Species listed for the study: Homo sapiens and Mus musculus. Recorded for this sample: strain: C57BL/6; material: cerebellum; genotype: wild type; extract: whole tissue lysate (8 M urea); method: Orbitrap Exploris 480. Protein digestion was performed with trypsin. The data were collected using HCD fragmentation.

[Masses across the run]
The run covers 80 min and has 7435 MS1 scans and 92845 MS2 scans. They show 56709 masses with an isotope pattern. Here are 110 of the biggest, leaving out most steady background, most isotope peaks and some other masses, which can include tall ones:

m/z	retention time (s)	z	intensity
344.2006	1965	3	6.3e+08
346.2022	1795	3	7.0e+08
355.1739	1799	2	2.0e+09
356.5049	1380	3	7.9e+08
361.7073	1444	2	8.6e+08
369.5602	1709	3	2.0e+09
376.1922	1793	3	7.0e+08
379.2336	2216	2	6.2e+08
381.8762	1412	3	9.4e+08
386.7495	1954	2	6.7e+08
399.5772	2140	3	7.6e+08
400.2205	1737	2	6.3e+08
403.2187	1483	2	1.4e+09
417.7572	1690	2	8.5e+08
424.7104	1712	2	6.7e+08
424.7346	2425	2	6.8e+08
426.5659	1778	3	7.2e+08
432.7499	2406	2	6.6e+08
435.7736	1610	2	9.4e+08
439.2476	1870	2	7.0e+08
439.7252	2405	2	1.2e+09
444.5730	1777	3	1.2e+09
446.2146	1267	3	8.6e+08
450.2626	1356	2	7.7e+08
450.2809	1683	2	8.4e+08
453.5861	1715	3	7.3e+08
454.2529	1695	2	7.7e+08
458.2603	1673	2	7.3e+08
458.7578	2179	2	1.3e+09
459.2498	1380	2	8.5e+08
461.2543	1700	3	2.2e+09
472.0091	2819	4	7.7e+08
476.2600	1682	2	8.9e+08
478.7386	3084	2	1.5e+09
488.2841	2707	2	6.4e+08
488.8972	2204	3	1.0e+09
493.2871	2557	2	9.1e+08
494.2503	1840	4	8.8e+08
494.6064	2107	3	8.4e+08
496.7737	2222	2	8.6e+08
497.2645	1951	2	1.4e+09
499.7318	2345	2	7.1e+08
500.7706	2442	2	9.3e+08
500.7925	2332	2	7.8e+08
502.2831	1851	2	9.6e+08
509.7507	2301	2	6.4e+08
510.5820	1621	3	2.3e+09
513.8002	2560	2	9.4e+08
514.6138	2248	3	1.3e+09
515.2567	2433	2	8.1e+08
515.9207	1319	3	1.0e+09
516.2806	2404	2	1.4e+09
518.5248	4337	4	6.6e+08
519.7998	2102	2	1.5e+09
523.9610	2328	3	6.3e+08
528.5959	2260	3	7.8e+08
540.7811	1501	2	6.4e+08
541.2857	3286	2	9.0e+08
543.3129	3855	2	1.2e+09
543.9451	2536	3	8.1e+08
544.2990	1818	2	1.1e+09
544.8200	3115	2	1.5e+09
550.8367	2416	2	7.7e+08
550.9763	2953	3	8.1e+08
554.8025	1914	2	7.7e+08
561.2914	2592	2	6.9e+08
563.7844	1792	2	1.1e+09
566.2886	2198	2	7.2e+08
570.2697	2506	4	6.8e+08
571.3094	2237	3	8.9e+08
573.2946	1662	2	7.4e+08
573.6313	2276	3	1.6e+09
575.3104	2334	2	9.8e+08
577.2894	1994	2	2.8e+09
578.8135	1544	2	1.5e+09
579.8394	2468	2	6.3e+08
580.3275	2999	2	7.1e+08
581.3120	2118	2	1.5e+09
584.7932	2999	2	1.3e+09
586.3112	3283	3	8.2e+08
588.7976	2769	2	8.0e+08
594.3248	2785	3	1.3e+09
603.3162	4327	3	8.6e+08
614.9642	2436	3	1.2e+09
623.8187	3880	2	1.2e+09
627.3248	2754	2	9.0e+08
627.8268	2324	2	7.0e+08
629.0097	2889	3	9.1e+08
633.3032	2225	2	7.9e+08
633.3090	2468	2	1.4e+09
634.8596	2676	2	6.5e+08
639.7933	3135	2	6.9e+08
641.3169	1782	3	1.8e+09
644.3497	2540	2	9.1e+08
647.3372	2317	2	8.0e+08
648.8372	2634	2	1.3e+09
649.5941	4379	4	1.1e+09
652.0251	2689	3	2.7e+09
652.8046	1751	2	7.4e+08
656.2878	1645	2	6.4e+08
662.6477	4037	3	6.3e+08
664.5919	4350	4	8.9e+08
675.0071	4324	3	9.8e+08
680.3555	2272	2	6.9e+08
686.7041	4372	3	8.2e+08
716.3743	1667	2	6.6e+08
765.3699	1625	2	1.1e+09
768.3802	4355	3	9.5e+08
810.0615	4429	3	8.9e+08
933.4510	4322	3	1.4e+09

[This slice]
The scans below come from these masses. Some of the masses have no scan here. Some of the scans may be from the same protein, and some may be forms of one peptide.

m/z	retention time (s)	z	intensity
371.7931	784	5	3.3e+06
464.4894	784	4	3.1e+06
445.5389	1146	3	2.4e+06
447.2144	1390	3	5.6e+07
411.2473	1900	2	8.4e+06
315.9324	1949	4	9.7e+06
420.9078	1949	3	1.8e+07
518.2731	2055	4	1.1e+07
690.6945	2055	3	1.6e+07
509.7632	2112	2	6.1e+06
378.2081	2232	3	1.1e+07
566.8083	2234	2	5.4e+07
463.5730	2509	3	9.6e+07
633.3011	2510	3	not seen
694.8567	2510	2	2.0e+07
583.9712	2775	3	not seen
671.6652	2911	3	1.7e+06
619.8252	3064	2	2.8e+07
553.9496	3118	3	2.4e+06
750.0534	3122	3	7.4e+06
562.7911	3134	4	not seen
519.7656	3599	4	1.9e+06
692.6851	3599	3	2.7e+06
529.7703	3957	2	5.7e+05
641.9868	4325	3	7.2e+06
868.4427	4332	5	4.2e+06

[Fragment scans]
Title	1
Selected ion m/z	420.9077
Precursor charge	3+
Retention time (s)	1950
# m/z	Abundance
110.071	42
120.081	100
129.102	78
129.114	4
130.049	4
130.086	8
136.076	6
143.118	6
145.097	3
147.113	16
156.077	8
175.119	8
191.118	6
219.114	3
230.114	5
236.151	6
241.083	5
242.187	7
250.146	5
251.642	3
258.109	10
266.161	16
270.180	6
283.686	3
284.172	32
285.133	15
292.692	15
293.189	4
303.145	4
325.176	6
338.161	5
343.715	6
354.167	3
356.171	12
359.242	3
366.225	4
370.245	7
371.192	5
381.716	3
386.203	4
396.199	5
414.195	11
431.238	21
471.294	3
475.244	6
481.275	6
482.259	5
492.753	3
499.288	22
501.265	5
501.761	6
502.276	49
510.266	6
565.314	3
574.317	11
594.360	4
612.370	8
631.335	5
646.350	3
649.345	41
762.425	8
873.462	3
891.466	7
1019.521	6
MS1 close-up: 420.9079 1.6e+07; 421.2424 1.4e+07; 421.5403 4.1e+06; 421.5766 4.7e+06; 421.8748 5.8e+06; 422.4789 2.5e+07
Peak labels: 147.11 -> y1; 284.17 -> y2; 431.24 -> y3; 502.28 -> y4; 251.64 -> y4²⁺; 649.35 -> y5; 325.18 -> y5²⁺; 762.43 -> y6; 381.72 -> y6²⁺; 891.47 -> y7; 1019.52 -> y8; 510.27 -> y8²⁺; 574.32 -> y9²⁺; 242.19 -> b2; 370.25 -> b3; 499.29 -> b4; 250.15 -> b4²⁺; 612.37 -> b5; 129.10 -> y1-H2O; 130.09 -> y1-NH3; 266.16 -> y2-H2O; 873.46 -> y7-H2O; 501.27 -> y8-H2O²⁺; 501.76 -> y8-NH3²⁺; 565.31 -> y9-H2O²⁺; 481.28 -> b4-H2O; 482.26 -> b4-NH3; 594.36 -> b5-H2O; 471.29 -> a4; 191.12 -> int. FA-CO; 219.11 -> int. FA; 230.11 -> int. QE-CO; 258.11 -> int. QE; 285.13 -> int. FH; 356.17 -> int. AFH; 371.19 -> int. QEL; 386.20 -> int. KQE; 110.07 -> Imm-H; 120.08 -> Imm-F
Candidate: LKQELFAFHK, almost certain
Source protein: Lethal(2) giant larvae protein homolog 1 (Llgl1, Q80Y17)

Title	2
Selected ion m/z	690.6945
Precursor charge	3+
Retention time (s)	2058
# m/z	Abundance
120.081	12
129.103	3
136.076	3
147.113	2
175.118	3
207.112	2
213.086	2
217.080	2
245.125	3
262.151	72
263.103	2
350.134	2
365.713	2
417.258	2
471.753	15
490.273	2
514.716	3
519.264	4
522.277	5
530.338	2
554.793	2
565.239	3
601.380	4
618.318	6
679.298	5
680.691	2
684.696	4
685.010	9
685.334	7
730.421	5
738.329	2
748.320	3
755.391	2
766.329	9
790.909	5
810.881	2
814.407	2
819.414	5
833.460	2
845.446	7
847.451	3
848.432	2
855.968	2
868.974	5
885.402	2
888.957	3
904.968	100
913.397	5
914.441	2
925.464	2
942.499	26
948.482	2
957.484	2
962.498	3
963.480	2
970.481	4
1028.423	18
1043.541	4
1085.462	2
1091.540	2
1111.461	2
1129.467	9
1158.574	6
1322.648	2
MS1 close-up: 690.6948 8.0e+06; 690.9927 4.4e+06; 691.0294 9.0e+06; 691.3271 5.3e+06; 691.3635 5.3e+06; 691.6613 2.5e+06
Peak labels: 175.12 -> y1; 262.15 -> y2; 618.32 -> y6; 1091.54 -> y11; 819.41 -> y15²⁺; 490.27 -> b7²⁺; 554.79 -> b8²⁺; 755.39 -> b13²⁺; 790.91 -> b14²⁺; 847.45 -> b15²⁺; 904.97 -> b16²⁺; 948.48 -> b17²⁺; 245.13 -> y2-NH3; 888.96 -> y16-NH3²⁺; 970.48 -> y17-NH3²⁺; 1322.65 -> b11-NH3; 684.70 -> prec-H2O³⁺; 685.01 -> prec-NH3³⁺; 136.08 -> Imm-Y
Candidate: IYRNLYREGSSIGAIDSR, almost certain
Source protein: Citrate synthase, mitochondrial (Cs, Q9CZU6)
Likely co-fragmented peptide: GRGTFC[Carbamidomethyl]SFDTPDEAIRNK, charge 3, m/z 690.99; its peaks: 147.11 -> y1; 417.26 -> y3; 519.26 -> b5; 530.34 -> y4; 601.38 -> y5; 679.30 -> b6; 730.42 -> y6; 766.33 -> b7; 845.45 -> y7; 913.40 -> b8; 942.50 -> y8; 1028.42 -> b9; 1043.54 -> y9; 1129.47 -> b10; 1158.57 -> y10

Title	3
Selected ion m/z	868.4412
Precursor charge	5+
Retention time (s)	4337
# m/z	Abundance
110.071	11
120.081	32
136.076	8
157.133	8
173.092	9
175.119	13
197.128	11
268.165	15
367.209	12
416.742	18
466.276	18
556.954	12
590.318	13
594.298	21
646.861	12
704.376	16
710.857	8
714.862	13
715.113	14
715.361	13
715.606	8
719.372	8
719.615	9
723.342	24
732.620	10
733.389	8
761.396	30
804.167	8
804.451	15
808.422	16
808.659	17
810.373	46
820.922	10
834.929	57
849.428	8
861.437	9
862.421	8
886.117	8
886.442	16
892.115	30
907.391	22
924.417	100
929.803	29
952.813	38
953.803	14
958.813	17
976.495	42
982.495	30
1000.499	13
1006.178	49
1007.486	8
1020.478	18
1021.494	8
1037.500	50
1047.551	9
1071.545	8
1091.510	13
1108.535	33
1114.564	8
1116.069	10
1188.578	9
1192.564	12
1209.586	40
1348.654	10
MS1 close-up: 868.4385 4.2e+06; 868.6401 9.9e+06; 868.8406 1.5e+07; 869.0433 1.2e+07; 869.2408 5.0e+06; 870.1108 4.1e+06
Peak labels: 175.12 -> y1; 594.30 -> y5; 723.34 -> y6; 810.37 -> y7; 924.42 -> y8; 1037.50 -> y9; 1108.54 -> y10; 1209.59 -> y11; 367.21 -> b7²⁺; 416.74 -> b8²⁺; 466.28 -> b9²⁺; 590.32 -> b11²⁺; 646.86 -> b12²⁺; 704.38 -> b13²⁺; 761.40 -> b14²⁺; 834.93 -> b15²⁺; 556.95 -> b15³⁺; 1047.55 -> b19²⁺; 1116.07 -> b20²⁺; 849.43 -> b23³⁺; 892.12 -> b24³⁺; 929.80 -> b25³⁺; 958.81 -> b26³⁺; 982.50 -> b27³⁺; 1006.18 -> b28³⁺; 907.39 -> y8-NH3; 1020.48 -> y9-NH3; 1091.51 -> y10-NH3; 1192.56 -> y11-NH3; 173.09 -> int. TA; 110.07 -> Imm-H; 120.08 -> Imm-F
Candidate: RAALPSHVVTM[Oxidation]LDNFPTNLHPMSQLSAAITALNSESNFAR, almost certain
Source protein: Citrate synthase, mitochondrial (Cs, Q9CZU6)

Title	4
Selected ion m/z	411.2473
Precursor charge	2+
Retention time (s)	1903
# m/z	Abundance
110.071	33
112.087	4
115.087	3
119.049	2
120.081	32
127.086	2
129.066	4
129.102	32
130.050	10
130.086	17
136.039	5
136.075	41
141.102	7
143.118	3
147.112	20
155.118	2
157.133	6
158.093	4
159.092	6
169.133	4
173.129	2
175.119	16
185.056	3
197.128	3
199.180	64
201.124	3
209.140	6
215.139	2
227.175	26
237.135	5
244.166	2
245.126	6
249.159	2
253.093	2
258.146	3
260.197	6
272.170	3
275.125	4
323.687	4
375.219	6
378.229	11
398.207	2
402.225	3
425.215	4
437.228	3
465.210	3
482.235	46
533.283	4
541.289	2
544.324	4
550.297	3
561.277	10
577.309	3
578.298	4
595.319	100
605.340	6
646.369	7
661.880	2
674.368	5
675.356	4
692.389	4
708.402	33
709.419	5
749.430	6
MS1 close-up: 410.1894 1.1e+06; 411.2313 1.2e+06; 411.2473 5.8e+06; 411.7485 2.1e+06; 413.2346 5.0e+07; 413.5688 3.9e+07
Peak labels: 175.12 -> y1; 425.22 -> y3; 482.24 -> y4; 595.32 -> y5; 708.40 -> y6; 227.18 -> b2; 158.09 -> y1-NH3; 245.13 -> y2-NH3; 465.21 -> y4-NH3; 577.31 -> y5-H2O; 578.30 -> y5-NH3; 199.18 -> a2; 112.09 -> Imm-R-NH3; 136.08 -> Imm-Y
Candidate: ILIGYSR, highly likely
Source protein: Lethal(2) giant larvae protein homolog 1 (Llgl1, Q80Y17) (or a close relative)

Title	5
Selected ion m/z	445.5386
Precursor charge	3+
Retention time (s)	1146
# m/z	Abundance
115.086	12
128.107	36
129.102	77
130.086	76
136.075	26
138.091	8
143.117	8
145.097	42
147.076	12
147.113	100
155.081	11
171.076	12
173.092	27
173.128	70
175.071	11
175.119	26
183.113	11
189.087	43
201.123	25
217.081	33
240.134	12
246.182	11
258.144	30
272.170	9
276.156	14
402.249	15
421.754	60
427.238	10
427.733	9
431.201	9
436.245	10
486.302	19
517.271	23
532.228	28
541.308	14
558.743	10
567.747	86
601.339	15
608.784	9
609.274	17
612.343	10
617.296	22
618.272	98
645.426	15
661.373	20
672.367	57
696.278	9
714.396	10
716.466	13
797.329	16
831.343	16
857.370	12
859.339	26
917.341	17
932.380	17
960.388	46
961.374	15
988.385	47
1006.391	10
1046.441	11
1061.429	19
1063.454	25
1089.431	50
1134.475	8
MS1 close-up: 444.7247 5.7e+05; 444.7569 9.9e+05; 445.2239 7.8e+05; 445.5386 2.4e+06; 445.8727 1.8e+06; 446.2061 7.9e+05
Peak labels: 147.11 -> y1; 276.16 -> y2; 431.20 -> y6²⁺; 1063.45 -> y8; 532.23 -> y8²⁺; 1134.48 -> y9; 567.75 -> y9²⁺; 618.27 -> y10²⁺; 201.12 -> b2; 129.10 -> y1-H2O; 130.09 -> y1-NH3; 258.14 -> y2-H2O; 558.74 -> y9-H2O²⁺; 183.11 -> b2-H2O; 173.13 -> a2; 136.08 -> Imm-Y
Candidate: VTASDRYCYEK, almost certain
Source protein: Disintegrin and metalloproteinase domain-containing protein 22 (Adam22, Q9R1V6)

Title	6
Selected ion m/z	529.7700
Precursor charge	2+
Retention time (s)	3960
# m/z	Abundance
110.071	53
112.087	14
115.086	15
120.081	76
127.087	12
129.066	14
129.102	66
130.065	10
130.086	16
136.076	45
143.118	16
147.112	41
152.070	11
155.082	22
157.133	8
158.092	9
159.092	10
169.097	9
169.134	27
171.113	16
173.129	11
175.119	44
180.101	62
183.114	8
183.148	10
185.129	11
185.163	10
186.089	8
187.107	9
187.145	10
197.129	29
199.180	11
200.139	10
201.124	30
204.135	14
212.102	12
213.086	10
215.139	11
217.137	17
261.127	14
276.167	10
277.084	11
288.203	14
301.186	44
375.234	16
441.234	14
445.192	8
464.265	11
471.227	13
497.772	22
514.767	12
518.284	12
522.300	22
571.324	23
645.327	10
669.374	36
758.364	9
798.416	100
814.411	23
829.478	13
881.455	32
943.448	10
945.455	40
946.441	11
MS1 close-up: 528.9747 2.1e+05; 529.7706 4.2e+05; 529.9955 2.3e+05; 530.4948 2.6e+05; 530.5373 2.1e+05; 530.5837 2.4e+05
Peak labels: 175.12 -> y1; 288.20 -> y2; 375.23 -> y3; 522.30 -> y4; 669.37 -> y5; 798.42 -> y6; 945.46 -> y7; 261.13 -> b2; 158.09 -> y1-NH3; 881.46 -> y7-CH4SO; 197.13 -> b2-CH4SO; 497.77 -> prec-CH4SO²⁺; 112.09 -> Imm-R-NH3; 120.08 -> Imm-F
Candidate: IM[Oxidation]EFFSLR, almost certain
Source protein: 11-beta-hydroxysteroid dehydrogenase 1 (Hsd11b1, P50172)

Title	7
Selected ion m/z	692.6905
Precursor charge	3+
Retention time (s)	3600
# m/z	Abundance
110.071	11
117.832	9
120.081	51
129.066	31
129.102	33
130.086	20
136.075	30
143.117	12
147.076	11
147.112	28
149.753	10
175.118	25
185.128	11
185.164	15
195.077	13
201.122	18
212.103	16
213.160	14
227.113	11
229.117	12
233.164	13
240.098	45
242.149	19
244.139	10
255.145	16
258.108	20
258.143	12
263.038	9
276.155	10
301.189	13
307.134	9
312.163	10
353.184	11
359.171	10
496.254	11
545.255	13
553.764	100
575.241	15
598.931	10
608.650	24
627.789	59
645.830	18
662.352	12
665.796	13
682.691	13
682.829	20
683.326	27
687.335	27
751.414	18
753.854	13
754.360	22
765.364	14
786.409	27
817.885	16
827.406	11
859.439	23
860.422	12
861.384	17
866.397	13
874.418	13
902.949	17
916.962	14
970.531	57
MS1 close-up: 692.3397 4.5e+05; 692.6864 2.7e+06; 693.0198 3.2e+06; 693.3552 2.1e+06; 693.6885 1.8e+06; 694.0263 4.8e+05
Peak labels: 175.12 -> y1; 786.41 -> y7; 970.53 -> y9; 751.41 -> y13²⁺; 859.44 -> y15²⁺; 916.96 -> y16²⁺; 244.14 -> b2; 359.17 -> b3; 575.24 -> b5; 496.25 -> b8²⁺; 553.76 -> b9²⁺; 645.83 -> b11²⁺; 753.85 -> b13²⁺; 817.89 -> b14²⁺; 874.42 -> b15²⁺; 902.95 -> b16²⁺; 255.15 -> y2-NH3; 312.16 -> y3-NH3; 227.11 -> b2-NH3; 861.38 -> b7-NH3; 545.26 -> b9-NH3²⁺; 185.13 -> int. AL; 201.12 -> int. LS; 229.12 -> int. LD; 240.10 -> int. EQ-H2O; 242.15 -> int. QL; 258.11 -> int. EQ; 120.08 -> Imm-F; 754.36 -> b13²⁺ M+1
Candidate: SRDTDRFLDALSEQLGPR, highly likely
Source protein: Delphilin (Grid2ip, Q0QWG9)

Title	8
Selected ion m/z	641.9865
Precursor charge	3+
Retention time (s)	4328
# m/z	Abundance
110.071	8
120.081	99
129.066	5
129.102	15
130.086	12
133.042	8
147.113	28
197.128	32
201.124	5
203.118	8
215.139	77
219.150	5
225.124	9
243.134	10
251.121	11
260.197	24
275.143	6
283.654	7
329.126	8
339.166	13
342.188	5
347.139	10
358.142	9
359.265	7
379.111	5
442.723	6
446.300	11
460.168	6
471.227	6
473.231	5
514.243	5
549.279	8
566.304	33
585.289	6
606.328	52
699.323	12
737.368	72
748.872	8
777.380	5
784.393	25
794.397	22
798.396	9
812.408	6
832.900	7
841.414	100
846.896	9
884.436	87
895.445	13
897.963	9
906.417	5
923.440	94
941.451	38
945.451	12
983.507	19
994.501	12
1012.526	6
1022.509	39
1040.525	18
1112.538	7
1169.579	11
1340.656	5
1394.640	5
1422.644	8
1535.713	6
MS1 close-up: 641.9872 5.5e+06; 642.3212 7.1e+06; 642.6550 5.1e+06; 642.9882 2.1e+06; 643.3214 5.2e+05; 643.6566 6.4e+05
Peak labels: 147.11 -> y1; 260.20 -> y2; 359.27 -> y3; 446.30 -> y4; 606.33 -> y5; 737.37 -> y6; 884.44 -> y7; 442.72 -> y7²⁺; 983.51 -> y8; 1112.54 -> y9; 1340.66 -> y11; 748.87 -> y12²⁺; 784.39 -> y13²⁺; 841.41 -> y14²⁺; 897.96 -> y15²⁺; 243.13 -> b2; 812.41 -> b7; 941.45 -> b8; 471.23 -> b8²⁺; 1040.53 -> b9; 129.10 -> y1-H2O; 130.09 -> y1-NH3; 832.90 -> y14-NH3²⁺; 225.12 -> b2-H2O; 339.17 -> b3-H2O; 566.30 -> b5-H2O; 283.65 -> b5-H2O²⁺; 794.40 -> b7-H2O; 923.44 -> b8-H2O; 1022.51 -> b9-H2O; 1169.58 -> b10-H2O; 585.29 -> b10-H2O²⁺; 215.14 -> a2; 1012.53 -> a9; 329.13 -> int. C[Carbamidomethyl]SV-H2O; 342.19 -> int. NAR; 347.14 -> int. C[Carbamidomethyl]SV; 358.14 -> int. PME; 379.11 -> int. MC[Carbamidomethyl]S; 514.24 -> int. RPME; 120.08 -> Imm-F; 133.04 -> Imm-C(cam)
Candidate: ELNARPMEVFMC[Carbamidomethyl]SVLK, almost certain
Source protein: Small COPII coat GTPase SAR1A (Sar1a, P36536)

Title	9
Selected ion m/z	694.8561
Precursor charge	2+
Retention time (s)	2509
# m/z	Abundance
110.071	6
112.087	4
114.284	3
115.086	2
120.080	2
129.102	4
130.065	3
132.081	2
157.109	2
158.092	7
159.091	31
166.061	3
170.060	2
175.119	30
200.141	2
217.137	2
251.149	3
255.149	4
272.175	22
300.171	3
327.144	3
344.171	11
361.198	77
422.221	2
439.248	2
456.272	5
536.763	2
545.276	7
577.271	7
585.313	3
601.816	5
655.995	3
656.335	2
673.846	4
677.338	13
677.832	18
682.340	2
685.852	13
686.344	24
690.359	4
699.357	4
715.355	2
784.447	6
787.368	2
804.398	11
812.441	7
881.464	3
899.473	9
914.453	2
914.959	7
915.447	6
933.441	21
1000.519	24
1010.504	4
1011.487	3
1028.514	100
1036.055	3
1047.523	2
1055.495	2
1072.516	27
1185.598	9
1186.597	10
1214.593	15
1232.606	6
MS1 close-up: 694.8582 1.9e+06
Peak labels: 175.12 -> y1; 361.20 -> y2; 577.27 -> y4; 690.36 -> y5; 804.40 -> y6; 933.44 -> y7; 545.28 -> y8²⁺; 601.82 -> y9²⁺; 300.17 -> b2; 456.27 -> b3; 585.31 -> b4; 699.36 -> b5; 812.44 -> b6; 899.47 -> b7; 1028.51 -> b8; 1214.59 -> b9; 157.11 -> y1-H2O; 158.09 -> y1-NH3; 344.17 -> y2-NH3; 787.37 -> y6-NH3; 1072.52 -> y8-NH3; 536.76 -> y8-NH3²⁺; 1185.60 -> y9-NH3; 439.25 -> b3-NH3; 881.46 -> b7-H2O; 1010.50 -> b8-H2O; 1011.49 -> b8-NH3; 272.18 -> a2; 784.45 -> a6; 1000.52 -> a8; 1186.60 -> a9; 685.85 -> prec-H2O²⁺; 686.34 -> prec-NH3²⁺; 112.09 -> Imm-R-NH3; 159.09 -> Imm-W
Candidate: WIRENISEWR, almost certain
Source protein: Ribose-phosphate pyrophosphokinase 1 (Prps1, Q9D7G0)

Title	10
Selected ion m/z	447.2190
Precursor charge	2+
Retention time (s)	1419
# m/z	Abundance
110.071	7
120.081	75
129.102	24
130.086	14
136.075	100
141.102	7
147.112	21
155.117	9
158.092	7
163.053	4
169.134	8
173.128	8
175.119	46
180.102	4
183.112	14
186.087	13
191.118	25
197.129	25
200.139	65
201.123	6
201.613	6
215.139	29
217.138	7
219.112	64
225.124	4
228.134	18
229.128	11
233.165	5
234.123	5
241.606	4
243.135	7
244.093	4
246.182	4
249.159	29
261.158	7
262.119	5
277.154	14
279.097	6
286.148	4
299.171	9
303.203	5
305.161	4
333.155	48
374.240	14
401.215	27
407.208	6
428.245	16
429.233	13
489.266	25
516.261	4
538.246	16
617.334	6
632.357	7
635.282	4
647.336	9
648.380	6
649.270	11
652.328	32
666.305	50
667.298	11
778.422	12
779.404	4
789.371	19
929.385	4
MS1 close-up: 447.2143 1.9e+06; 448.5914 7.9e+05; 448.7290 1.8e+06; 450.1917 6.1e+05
Peak labels: 175.12 -> y1; 407.21 -> y3; 538.25 -> y4; 666.31 -> y5; 228.13 -> b2; 158.09 -> y1-NH3; 200.14 -> a2
Candidate: NIQMMTR, almost certain
Source protein: Adhesion G protein-coupled receptor B1 (Adgrb1, Q3UHD1)

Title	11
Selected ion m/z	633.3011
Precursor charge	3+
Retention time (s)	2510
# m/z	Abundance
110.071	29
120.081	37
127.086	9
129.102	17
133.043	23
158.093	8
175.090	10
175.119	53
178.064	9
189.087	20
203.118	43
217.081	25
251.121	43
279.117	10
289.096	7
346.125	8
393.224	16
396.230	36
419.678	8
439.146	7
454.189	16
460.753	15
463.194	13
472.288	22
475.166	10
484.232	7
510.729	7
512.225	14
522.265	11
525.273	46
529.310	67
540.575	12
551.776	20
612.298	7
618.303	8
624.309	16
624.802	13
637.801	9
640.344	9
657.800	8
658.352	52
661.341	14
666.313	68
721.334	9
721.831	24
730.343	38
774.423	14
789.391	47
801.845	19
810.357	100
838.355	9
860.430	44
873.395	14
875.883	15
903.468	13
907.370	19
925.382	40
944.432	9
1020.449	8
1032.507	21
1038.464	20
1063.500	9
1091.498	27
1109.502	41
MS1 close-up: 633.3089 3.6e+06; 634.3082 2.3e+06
Peak labels: 175.12 -> y1; 472.29 -> y4; 529.31 -> y5; 658.35 -> y6; 789.39 -> y7; 860.43 -> y8; 512.23 -> b4; 838.36 -> b7; 419.68 -> b7²⁺; 925.38 -> b8; 463.19 -> b8²⁺; 1038.46 -> b9; 1109.50 -> b10; 158.09 -> y1-NH3; 640.34 -> y6-H2O; 522.27 -> y10-NH3²⁺; 907.37 -> b8-H2O; 454.19 -> b8-H2O²⁺; 1020.45 -> b9-H2O; 510.73 -> b9-H2O²⁺; 1091.50 -> b10-H2O; 810.36 -> b15-NH3²⁺; 133.04 -> a1; 484.23 -> a4; 110.07 -> Imm-H
Candidate: C[Carbamidomethyl]TLHPNDSLAMEGPLSR, almost certain
Source protein: Lethal(2) giant larvae protein homolog 1 (Llgl1, Q80Y17)

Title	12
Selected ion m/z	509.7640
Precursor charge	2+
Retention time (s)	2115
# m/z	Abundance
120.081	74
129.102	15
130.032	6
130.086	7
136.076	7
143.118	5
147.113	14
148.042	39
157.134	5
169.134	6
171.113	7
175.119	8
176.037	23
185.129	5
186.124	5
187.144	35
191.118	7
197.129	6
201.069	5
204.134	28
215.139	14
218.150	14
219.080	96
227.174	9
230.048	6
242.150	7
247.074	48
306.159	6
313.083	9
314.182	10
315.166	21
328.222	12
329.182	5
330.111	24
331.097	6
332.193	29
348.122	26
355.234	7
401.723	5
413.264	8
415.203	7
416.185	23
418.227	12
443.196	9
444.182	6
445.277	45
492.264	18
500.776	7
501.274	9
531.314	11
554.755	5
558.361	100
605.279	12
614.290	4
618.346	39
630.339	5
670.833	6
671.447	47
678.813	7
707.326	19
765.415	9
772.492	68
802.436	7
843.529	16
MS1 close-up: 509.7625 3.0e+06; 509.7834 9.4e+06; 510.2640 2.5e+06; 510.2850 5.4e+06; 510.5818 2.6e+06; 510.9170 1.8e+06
Peak labels: 147.11 -> y1; 218.15 -> y2; 418.23 -> y4; 531.31 -> y5; 618.35 -> y6; 765.42 -> y7; 129.10 -> y1-H2O; 130.09 -> y1-NH3; 329.18 -> y3-H2O; 120.08 -> Imm-F
Candidate: [Glu->pyro-Glu]-EAAFSLAEAK, more likely than not
Source protein: V-type proton ATPase subunit D (Atp6v1d, P57746), if the peptide is right

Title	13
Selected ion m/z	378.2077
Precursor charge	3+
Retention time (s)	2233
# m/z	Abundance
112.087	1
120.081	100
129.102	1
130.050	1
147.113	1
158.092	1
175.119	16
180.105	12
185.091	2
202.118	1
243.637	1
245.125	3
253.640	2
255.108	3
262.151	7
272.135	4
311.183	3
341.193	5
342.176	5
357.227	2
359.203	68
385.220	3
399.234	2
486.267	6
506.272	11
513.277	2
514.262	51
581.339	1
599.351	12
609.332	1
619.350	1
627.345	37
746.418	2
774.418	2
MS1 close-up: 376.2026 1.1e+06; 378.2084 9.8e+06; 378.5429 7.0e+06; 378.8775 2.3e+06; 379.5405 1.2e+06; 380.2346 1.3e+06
Peak labels: 175.12 -> y1; 262.15 -> y2; 359.20 -> y3; 180.11 -> y3²⁺; 506.27 -> y4; 253.64 -> y4²⁺; 619.35 -> y5; 272.14 -> b2; 385.22 -> b3; 514.26 -> b4; 627.35 -> b5; 774.42 -> b6; 158.09 -> y1-NH3; 245.13 -> y2-NH3; 341.19 -> y3-H2O; 342.18 -> y3-NH3; 255.11 -> b2-NH3; 609.33 -> b5-H2O; 357.23 -> a3; 486.27 -> a4; 599.35 -> a5; 746.42 -> a6; 185.09 -> int. PS; 399.23 -> int. RIE; 112.09 -> Imm-R-NH3; 120.08 -> Imm-F
Candidate: DRIEIFPSR, almost certain
Source protein: V-type proton ATPase subunit D (Atp6v1d, P57746)

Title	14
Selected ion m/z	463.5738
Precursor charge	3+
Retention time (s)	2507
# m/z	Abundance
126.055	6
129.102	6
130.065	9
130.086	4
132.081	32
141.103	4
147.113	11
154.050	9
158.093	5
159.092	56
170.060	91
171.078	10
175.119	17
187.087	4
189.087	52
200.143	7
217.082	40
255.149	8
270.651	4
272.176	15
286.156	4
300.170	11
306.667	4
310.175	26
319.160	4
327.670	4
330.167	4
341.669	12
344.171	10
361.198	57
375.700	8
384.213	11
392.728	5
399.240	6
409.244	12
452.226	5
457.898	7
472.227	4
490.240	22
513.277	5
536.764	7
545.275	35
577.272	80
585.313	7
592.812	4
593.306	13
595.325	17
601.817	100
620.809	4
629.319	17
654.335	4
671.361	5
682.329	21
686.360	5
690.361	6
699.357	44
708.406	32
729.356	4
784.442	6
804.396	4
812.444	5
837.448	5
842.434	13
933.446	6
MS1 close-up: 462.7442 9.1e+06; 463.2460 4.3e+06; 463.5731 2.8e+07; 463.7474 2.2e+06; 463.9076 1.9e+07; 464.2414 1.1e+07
Same neutral mass as scan 9, at another charge and at about the same time. The peaks in common include scan 9's y1, y2, y4, y5, y6, y7, y8²⁺ and y9²⁺.
Peak labels: 175.12 -> y1; 361.20 -> y2; 490.24 -> y3; 577.27 -> y4; 690.36 -> y5; 804.40 -> y6; 933.45 -> y7; 545.28 -> y8²⁺; 601.82 -> y9²⁺; 300.17 -> b2; 585.31 -> b4; 699.36 -> b5; 812.44 -> b6; 158.09 -> y1-NH3; 344.17 -> y2-NH3; 472.23 -> y3-H2O; 536.76 -> y8-NH3²⁺; 592.81 -> y9-H2O²⁺; 593.31 -> y9-NH3²⁺; 682.33 -> b5-NH3; 341.67 -> b5-NH3²⁺; 272.18 -> a2; 671.36 -> a5; 784.44 -> a6; 457.90 -> prec-NH3³⁺; 513.28 -> int. IREN; 159.09 -> Imm-W
Candidate: WIRENISEWR, almost certain
Source protein: Ribose-phosphate pyrophosphokinase 1 (Prps1, Q9D7G0)
Likely co-fragmented peptide: SELWVYK, charge 2, m/z 462.74; its peaks: 147.11 -> y1; 217.08 -> b2; 310.18 -> y2; 330.17 -> b3; 409.24 -> y3; 595.33 -> y4; 708.41 -> y5; 837.45 -> y6

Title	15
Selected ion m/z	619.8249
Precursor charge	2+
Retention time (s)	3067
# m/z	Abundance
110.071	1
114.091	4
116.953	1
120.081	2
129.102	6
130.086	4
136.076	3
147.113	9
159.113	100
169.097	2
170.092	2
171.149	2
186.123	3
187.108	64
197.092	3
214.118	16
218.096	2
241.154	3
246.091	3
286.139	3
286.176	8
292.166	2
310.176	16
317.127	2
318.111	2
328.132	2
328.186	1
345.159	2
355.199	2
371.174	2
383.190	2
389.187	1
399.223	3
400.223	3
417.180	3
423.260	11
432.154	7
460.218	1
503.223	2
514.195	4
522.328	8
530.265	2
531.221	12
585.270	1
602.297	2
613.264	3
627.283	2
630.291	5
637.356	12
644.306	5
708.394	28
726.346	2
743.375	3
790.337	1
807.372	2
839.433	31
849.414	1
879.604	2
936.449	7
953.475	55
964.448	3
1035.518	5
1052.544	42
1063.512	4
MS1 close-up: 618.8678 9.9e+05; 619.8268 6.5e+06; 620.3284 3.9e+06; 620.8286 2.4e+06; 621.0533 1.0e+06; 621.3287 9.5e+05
Peak labels: 147.11 -> y1; 310.18 -> y2; 423.26 -> y3; 522.33 -> y4; 637.36 -> y5; 708.39 -> y6; 839.43 -> y7; 953.48 -> y8; 1052.54 -> y9; 187.11 -> b2; 286.18 -> b3; 400.22 -> b4; 602.30 -> b6; 129.10 -> y1-H2O; 130.09 -> y1-NH3; 292.17 -> y2-H2O; 936.45 -> y8-NH3; 1035.52 -> y9-NH3; 169.10 -> b2-H2O; 383.19 -> b4-NH3; 585.27 -> b6-NH3; 159.11 -> a2; 186.12 -> int. VN-CO; 214.12 -> int. VN; 218.10 -> int. NM-CO; 246.09 -> int. NM; 286.14 -> int. ADV; 317.13 -> int. NMA; 318.11 -> int. MAD; 328.19 -> int. DVI; 345.16 -> int. VNM; 399.22 -> int. ADVI; 417.18 -> int. MADV; 432.15 -> int. NMAD; 136.08 -> Imm-Y
Candidate: SVVNMADVIYK, almost certain
Source protein: Disintegrin and metalloproteinase domain-containing protein 22 (Adam22, Q9R1V6)

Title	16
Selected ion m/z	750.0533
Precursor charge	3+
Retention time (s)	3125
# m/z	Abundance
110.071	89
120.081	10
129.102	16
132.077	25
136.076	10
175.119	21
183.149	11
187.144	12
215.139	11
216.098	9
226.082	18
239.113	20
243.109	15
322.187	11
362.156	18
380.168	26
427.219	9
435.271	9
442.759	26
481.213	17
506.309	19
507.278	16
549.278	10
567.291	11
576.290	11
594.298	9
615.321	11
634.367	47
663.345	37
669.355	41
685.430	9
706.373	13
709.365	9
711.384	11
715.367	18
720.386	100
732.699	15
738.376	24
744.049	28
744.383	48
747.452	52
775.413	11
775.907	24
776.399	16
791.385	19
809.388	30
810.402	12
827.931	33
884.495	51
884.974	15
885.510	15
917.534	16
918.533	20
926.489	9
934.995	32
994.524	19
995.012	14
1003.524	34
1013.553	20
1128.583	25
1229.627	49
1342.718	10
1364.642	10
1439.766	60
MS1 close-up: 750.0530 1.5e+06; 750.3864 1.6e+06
Peak labels: 175.12 -> y1; 322.19 -> y2; 435.27 -> y3; 506.31 -> y4; 634.37 -> y5; 747.45 -> y6; 442.76 -> y7²⁺; 1013.55 -> y8; 507.28 -> y8²⁺; 1128.58 -> y9; 1229.63 -> y10; 615.32 -> y10²⁺; 1342.72 -> y11; 1439.77 -> y12; 720.39 -> y12²⁺; 827.93 -> y14²⁺; 935.00 -> y16²⁺; 1003.52 -> y17²⁺; 669.36 -> y17³⁺; 243.11 -> b2; 380.17 -> b3; 481.21 -> b4; 594.30 -> b5; 809.39 -> b7; 1364.64 -> b12; 663.35 -> y11-NH3²⁺; 711.38 -> y12-H2O²⁺; 775.41 -> y13-H2O²⁺; 775.91 -> y13-NH3²⁺; 926.49 -> y16-NH3²⁺; 994.52 -> y17-H2O²⁺; 995.01 -> y17-NH3²⁺; 226.08 -> b2-NH3; 362.16 -> b3-H2O; 576.29 -> b5-H2O; 791.39 -> b7-H2O; 744.05 -> prec-H2O³⁺; 744.38 -> prec-NH3³⁺; 187.14 -> int. TL-CO; 215.14 -> int. TL; 216.10 -> int. SQ; 239.11 -> int. HT; 427.22 -> int. PLTD; 110.07 -> Imm-H; 120.08 -> Imm-F
Candidate: NQHTLSQPLTDEHLQALFR, almost certain
Source protein: EPM2A-interacting protein 1 (Epm2aip1, Q8VEH5)

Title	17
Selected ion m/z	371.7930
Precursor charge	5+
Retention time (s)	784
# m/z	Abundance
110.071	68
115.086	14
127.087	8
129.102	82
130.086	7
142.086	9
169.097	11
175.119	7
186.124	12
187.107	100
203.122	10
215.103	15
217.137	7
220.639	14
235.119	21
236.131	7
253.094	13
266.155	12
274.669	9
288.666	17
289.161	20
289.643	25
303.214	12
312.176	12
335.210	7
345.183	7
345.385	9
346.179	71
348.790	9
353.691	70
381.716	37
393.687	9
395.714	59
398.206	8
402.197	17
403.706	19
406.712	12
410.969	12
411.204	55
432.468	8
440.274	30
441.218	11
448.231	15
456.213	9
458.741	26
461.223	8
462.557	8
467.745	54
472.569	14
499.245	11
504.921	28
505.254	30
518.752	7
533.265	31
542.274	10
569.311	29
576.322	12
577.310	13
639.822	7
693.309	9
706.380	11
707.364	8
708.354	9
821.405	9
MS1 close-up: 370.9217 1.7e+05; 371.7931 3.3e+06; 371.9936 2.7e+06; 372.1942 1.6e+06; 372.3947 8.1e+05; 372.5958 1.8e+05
Peak labels: 303.21 -> y2; 440.27 -> y3; 220.64 -> y3²⁺; 569.31 -> y4; 706.38 -> y5; 353.69 -> y5²⁺; 236.13 -> y5³⁺; 821.41 -> y6; 411.20 -> y6²⁺; 467.75 -> y7²⁺; 533.27 -> y8²⁺; 639.82 -> y10²⁺; 504.92 -> y12³⁺; 348.79 -> y14⁵⁺; 215.10 -> b2; 577.31 -> b5; 289.16 -> b5²⁺; 346.18 -> b6²⁺; 395.71 -> b7²⁺; 472.57 -> b12³⁺; 129.10 -> y1-H2O; 130.09 -> y1-NH3; 345.18 -> y5-NH3²⁺; 402.20 -> y6-H2O²⁺; 458.74 -> y7-H2O²⁺; 187.11 -> a2; 235.12 -> int. PH; 253.09 -> int. DH; 448.23 -> int. PHNV; 110.07 -> Imm-H; 505.25 -> y12³⁺ M+1
Candidate: DVKPHNVMIDHEHRK, almost certain
Source protein: Casein kinase II subunit alpha (Csnk2a1, Q60737) (or a close relative)

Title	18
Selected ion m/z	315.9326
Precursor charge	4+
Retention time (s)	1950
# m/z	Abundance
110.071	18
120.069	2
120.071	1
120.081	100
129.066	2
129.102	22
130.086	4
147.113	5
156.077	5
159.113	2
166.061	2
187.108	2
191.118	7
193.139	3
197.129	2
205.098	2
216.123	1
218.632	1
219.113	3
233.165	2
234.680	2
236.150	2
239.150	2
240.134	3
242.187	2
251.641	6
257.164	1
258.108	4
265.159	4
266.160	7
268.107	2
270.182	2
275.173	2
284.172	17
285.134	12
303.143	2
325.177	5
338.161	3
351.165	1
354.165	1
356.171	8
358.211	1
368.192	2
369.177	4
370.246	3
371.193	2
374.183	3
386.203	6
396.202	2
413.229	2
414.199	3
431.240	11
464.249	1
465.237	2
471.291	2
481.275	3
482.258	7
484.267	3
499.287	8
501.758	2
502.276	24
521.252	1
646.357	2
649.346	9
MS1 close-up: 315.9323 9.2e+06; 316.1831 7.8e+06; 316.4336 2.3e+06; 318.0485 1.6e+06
The same neutral mass as scan 1, in a different charge state and at about the same time. The peaks in common include scan 1's b4, y1, y2, y3, y4, y4²⁺, y5 and y5²⁺.
Peak labels: 147.11 -> y1; 284.17 -> y2; 431.24 -> y3; 216.12 -> y3²⁺; 502.28 -> y4; 251.64 -> y4²⁺; 649.35 -> y5; 325.18 -> y5²⁺; 242.19 -> b2; 370.25 -> b3; 499.29 -> b4; 129.10 -> y1-H2O; 130.09 -> y1-NH3; 266.16 -> y2-H2O; 413.23 -> y3-H2O; 484.27 -> y4-H2O; 501.76 -> y8-NH3²⁺; 481.28 -> b4-H2O; 482.26 -> b4-NH3; 471.29 -> a4; 191.12 -> int. FA-CO; 219.11 -> int. FA; 258.11 -> int. QE; 285.13 -> int. FH; 356.17 -> int. AFH; 368.19 -> int. KQE-H2O; 371.19 -> int. QEL; 386.20 -> int. KQE; 110.07 -> Imm-H; 120.08 -> Imm-F
Candidate: LKQELFAFHK, almost certain
Source protein: Lethal(2) giant larvae protein homolog 1 (Llgl1, Q80Y17)

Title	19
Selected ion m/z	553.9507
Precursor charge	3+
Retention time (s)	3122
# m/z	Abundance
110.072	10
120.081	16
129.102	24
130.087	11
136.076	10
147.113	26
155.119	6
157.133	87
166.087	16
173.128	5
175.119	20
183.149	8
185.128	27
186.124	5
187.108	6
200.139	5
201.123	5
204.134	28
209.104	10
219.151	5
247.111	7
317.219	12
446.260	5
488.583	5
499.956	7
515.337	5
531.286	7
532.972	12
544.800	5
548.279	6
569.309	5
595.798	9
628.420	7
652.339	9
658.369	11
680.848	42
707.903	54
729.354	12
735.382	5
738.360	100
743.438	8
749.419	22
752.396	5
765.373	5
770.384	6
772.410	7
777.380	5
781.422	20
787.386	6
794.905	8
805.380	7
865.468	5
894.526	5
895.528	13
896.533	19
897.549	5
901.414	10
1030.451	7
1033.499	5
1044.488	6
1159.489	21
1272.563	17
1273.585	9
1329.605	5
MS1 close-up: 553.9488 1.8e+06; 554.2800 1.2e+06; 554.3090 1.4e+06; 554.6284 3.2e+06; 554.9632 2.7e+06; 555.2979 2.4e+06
Peak labels: 147.11 -> y1; 204.13 -> y2; 317.22 -> y3; 446.26 -> y4; 777.38 -> y7; 595.80 -> y10²⁺; 652.34 -> y11²⁺; 680.85 -> y12²⁺; 738.36 -> y13²⁺; 794.91 -> y14²⁺; 185.13 -> b2; 129.10 -> y1-H2O; 130.09 -> y1-NH3; 186.12 -> y2-H2O; 187.11 -> y2-NH3; 729.35 -> y13-H2O²⁺; 157.13 -> a2; 548.28 -> prec-NH3³⁺
Candidate: ALDGLQREAMEELGK, almost certain
Source protein: Delphilin (Grid2ip, Q0QWG9)

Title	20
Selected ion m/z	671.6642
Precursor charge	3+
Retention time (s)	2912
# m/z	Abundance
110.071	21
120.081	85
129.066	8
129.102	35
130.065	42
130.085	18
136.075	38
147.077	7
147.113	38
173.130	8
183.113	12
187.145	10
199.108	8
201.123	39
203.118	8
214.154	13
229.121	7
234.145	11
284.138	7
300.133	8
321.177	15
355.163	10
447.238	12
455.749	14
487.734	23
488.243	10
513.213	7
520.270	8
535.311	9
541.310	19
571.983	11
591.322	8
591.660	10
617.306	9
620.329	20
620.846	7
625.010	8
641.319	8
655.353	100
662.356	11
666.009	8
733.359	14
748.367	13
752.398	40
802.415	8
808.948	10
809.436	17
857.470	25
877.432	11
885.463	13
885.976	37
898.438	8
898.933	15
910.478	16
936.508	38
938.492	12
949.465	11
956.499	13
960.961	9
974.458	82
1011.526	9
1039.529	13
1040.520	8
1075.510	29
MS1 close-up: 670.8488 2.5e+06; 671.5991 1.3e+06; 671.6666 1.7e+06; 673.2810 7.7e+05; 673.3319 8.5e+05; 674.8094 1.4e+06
Peak labels: 147.11 -> y1; 748.37 -> y6; 974.46 -> y8; 487.73 -> y8²⁺; 1075.51 -> y9; 541.31 -> b5; 655.35 -> b6; 752.40 -> b7; 938.49 -> b8; 1039.53 -> b9; 520.27 -> b9²⁺; 129.10 -> y1-H2O; 130.09 -> y1-NH3; 120.08 -> b2-NH3²⁺; 355.16 -> int. PEQ; 513.21 -> int. DNPW
Candidate: RVIGDNPWTPEQLEQCK, highly likely
Source protein: Proteasome adapter and scaffold protein ECM29 (Ecpas, Q6PDI5)

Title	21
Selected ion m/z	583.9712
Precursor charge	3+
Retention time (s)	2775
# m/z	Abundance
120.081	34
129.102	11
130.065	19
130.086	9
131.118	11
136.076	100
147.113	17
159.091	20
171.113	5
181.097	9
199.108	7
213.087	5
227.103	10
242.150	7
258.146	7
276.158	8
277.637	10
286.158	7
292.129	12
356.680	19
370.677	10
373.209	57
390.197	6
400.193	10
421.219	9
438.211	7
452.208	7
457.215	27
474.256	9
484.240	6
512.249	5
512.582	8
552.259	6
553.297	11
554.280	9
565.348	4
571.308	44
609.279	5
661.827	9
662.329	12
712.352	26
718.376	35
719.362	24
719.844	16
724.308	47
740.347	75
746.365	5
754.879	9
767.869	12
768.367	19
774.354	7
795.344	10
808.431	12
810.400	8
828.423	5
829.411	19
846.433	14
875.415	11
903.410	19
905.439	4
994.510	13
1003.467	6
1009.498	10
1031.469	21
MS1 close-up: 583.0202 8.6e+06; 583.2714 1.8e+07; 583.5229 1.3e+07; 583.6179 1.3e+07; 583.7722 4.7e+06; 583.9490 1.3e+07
Peak labels: 147.11 -> y1; 565.35 -> y4; 808.43 -> y6; 994.51 -> y7; 719.36 -> y11²⁺; 754.88 -> y12²⁺; 242.15 -> b2; 129.10 -> y1-H2O; 130.09 -> y1-NH3; 746.37 -> y12-NH3²⁺; 810.40 -> y13-NH3²⁺; 136.08 -> Imm-Y; 159.09 -> Imm-W
Candidate: LQANTDLWNEYRVK, highly likely
Source protein: EPM2A-interacting protein 1 (Epm2aip1, Q8VEH5)
Likely co-fragmented peptide: ARGDGPWYQFPTPEK, charge 3, m/z 583.62; its peaks: 373.21 -> y3; 400.19 -> b4; 457.22 -> b5; 474.26 -> y4; 571.31 -> y5; 718.38 -> y6; 740.35 -> b7; 846.43 -> y7; 903.41 -> b8; 1009.50 -> y8; 1031.47 -> b9

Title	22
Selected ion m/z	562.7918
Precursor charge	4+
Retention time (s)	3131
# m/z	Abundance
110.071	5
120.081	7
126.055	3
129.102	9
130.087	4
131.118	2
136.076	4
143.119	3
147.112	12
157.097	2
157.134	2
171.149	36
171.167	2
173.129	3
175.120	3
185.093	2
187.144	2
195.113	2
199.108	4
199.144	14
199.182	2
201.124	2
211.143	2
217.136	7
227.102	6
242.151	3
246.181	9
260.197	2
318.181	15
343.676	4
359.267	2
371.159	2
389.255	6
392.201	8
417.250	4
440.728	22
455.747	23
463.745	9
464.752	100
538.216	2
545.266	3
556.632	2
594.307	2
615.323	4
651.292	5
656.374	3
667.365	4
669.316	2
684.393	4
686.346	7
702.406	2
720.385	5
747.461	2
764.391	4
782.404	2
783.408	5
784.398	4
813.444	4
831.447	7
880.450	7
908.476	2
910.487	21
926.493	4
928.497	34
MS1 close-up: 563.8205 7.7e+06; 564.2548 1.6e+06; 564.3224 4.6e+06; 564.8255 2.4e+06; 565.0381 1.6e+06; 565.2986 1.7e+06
The same neutral mass as scan 16, at another charge and at about the same time. The peaks in common include that scan's b5, y1, y6, y10²⁺ and y12²⁺.
Peak labels: 175.12 -> y1; 747.46 -> y6; 615.32 -> y10²⁺; 720.39 -> y12²⁺; 594.31 -> b5; 926.49 -> y16-NH3²⁺; 110.07 -> Imm-H; 120.08 -> Imm-F
Candidate: NQHTLSQPLTDEHLQALFR, highly likely
Source protein: EPM2A-interacting protein 1 (Epm2aip1, Q8VEH5)

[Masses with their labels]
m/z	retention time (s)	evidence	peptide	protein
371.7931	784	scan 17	DVKPHNVMIDHEHRK	Csnk2a1 (or a close relative)
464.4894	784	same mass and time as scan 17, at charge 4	DVKPHNVMIDHEHRK	Csnk2a1 (or a close relative)
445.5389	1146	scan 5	VTASDRYCYEK	Adam22
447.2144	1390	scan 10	NIQMMTR	Adgrb1
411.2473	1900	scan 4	ILIGYSR	Llgl1 (or a close relative)
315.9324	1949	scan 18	LKQELFAFHK	Llgl1
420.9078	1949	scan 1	LKQELFAFHK	Llgl1
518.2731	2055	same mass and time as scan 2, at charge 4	IYRNLYREGSSIGAIDSR	Cs
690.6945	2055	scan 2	IYRNLYREGSSIGAIDSR	Cs
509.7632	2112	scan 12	[Glu->pyro-Glu]-EAAFSLAEAK (uncertain)	Atp6v1d, if the peptide is right
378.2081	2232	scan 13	DRIEIFPSR	Atp6v1d
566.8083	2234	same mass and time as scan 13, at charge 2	DRIEIFPSR	Atp6v1d
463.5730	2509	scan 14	WIRENISEWR	Prps1
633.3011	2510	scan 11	C[Carbamidomethyl]TLHPNDSLAMEGPLSR	Llgl1
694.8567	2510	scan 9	WIRENISEWR	Prps1
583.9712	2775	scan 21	LQANTDLWNEYRVK	Epm2aip1
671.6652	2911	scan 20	RVIGDNPWTPEQLEQCK	Ecpas
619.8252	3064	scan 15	SVVNMADVIYK	Adam22
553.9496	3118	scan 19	ALDGLQREAMEELGK	Grid2ip
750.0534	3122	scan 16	NQHTLSQPLTDEHLQALFR	Epm2aip1
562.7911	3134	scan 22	NQHTLSQPLTDEHLQALFR	Epm2aip1
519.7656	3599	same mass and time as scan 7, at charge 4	SRDTDRFLDALSEQLGPR	Grid2ip
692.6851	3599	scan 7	SRDTDRFLDALSEQLGPR	Grid2ip
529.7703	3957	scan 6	IM[Oxidation]EFFSLR	Hsd11b1
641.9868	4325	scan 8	ELNARPMEVFMC[Carbamidomethyl]SVLK	Sar1a
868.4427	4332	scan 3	RAALPSHVVTM[Oxidation]LDNFPTNLHPMSQLSAAITALNSESNFAR	Cs

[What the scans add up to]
- Scans 1, 4, 11 and 18: 3 peptides of Lethal(2) giant larvae protein homolog 1 (Llgl1, Q80Y17). These scans cover residues 18-27, 210-216 and 635-651 of its 1036 residues. 1 of the peptides could also come from a close relative.
- Scans 2 and 3: 2 peptides of Citrate synthase, mitochondrial (Cs, Q9CZU6). These scans cover residues 144-183 and 216-233 of its 464 residues.
- Scans 5 and 15: 2 peptides of Disintegrin and metalloproteinase domain-containing protein 22 (Adam22, Q9R1V6). These scans cover residues 266-276 and 560-570 of its 904 residues.
- Scans 7 and 19: 2 peptides of Delphilin (Grid2ip, Q0QWG9). These scans cover residues 668-685 and 1137-1151 of its 1203 residues.
- Scans 16, 21 and 22: 2 peptides of EPM2A-interacting protein 1 (Epm2aip1, Q8VEH5). These scans cover residues 511-524 and 568-586 of its 606 residues.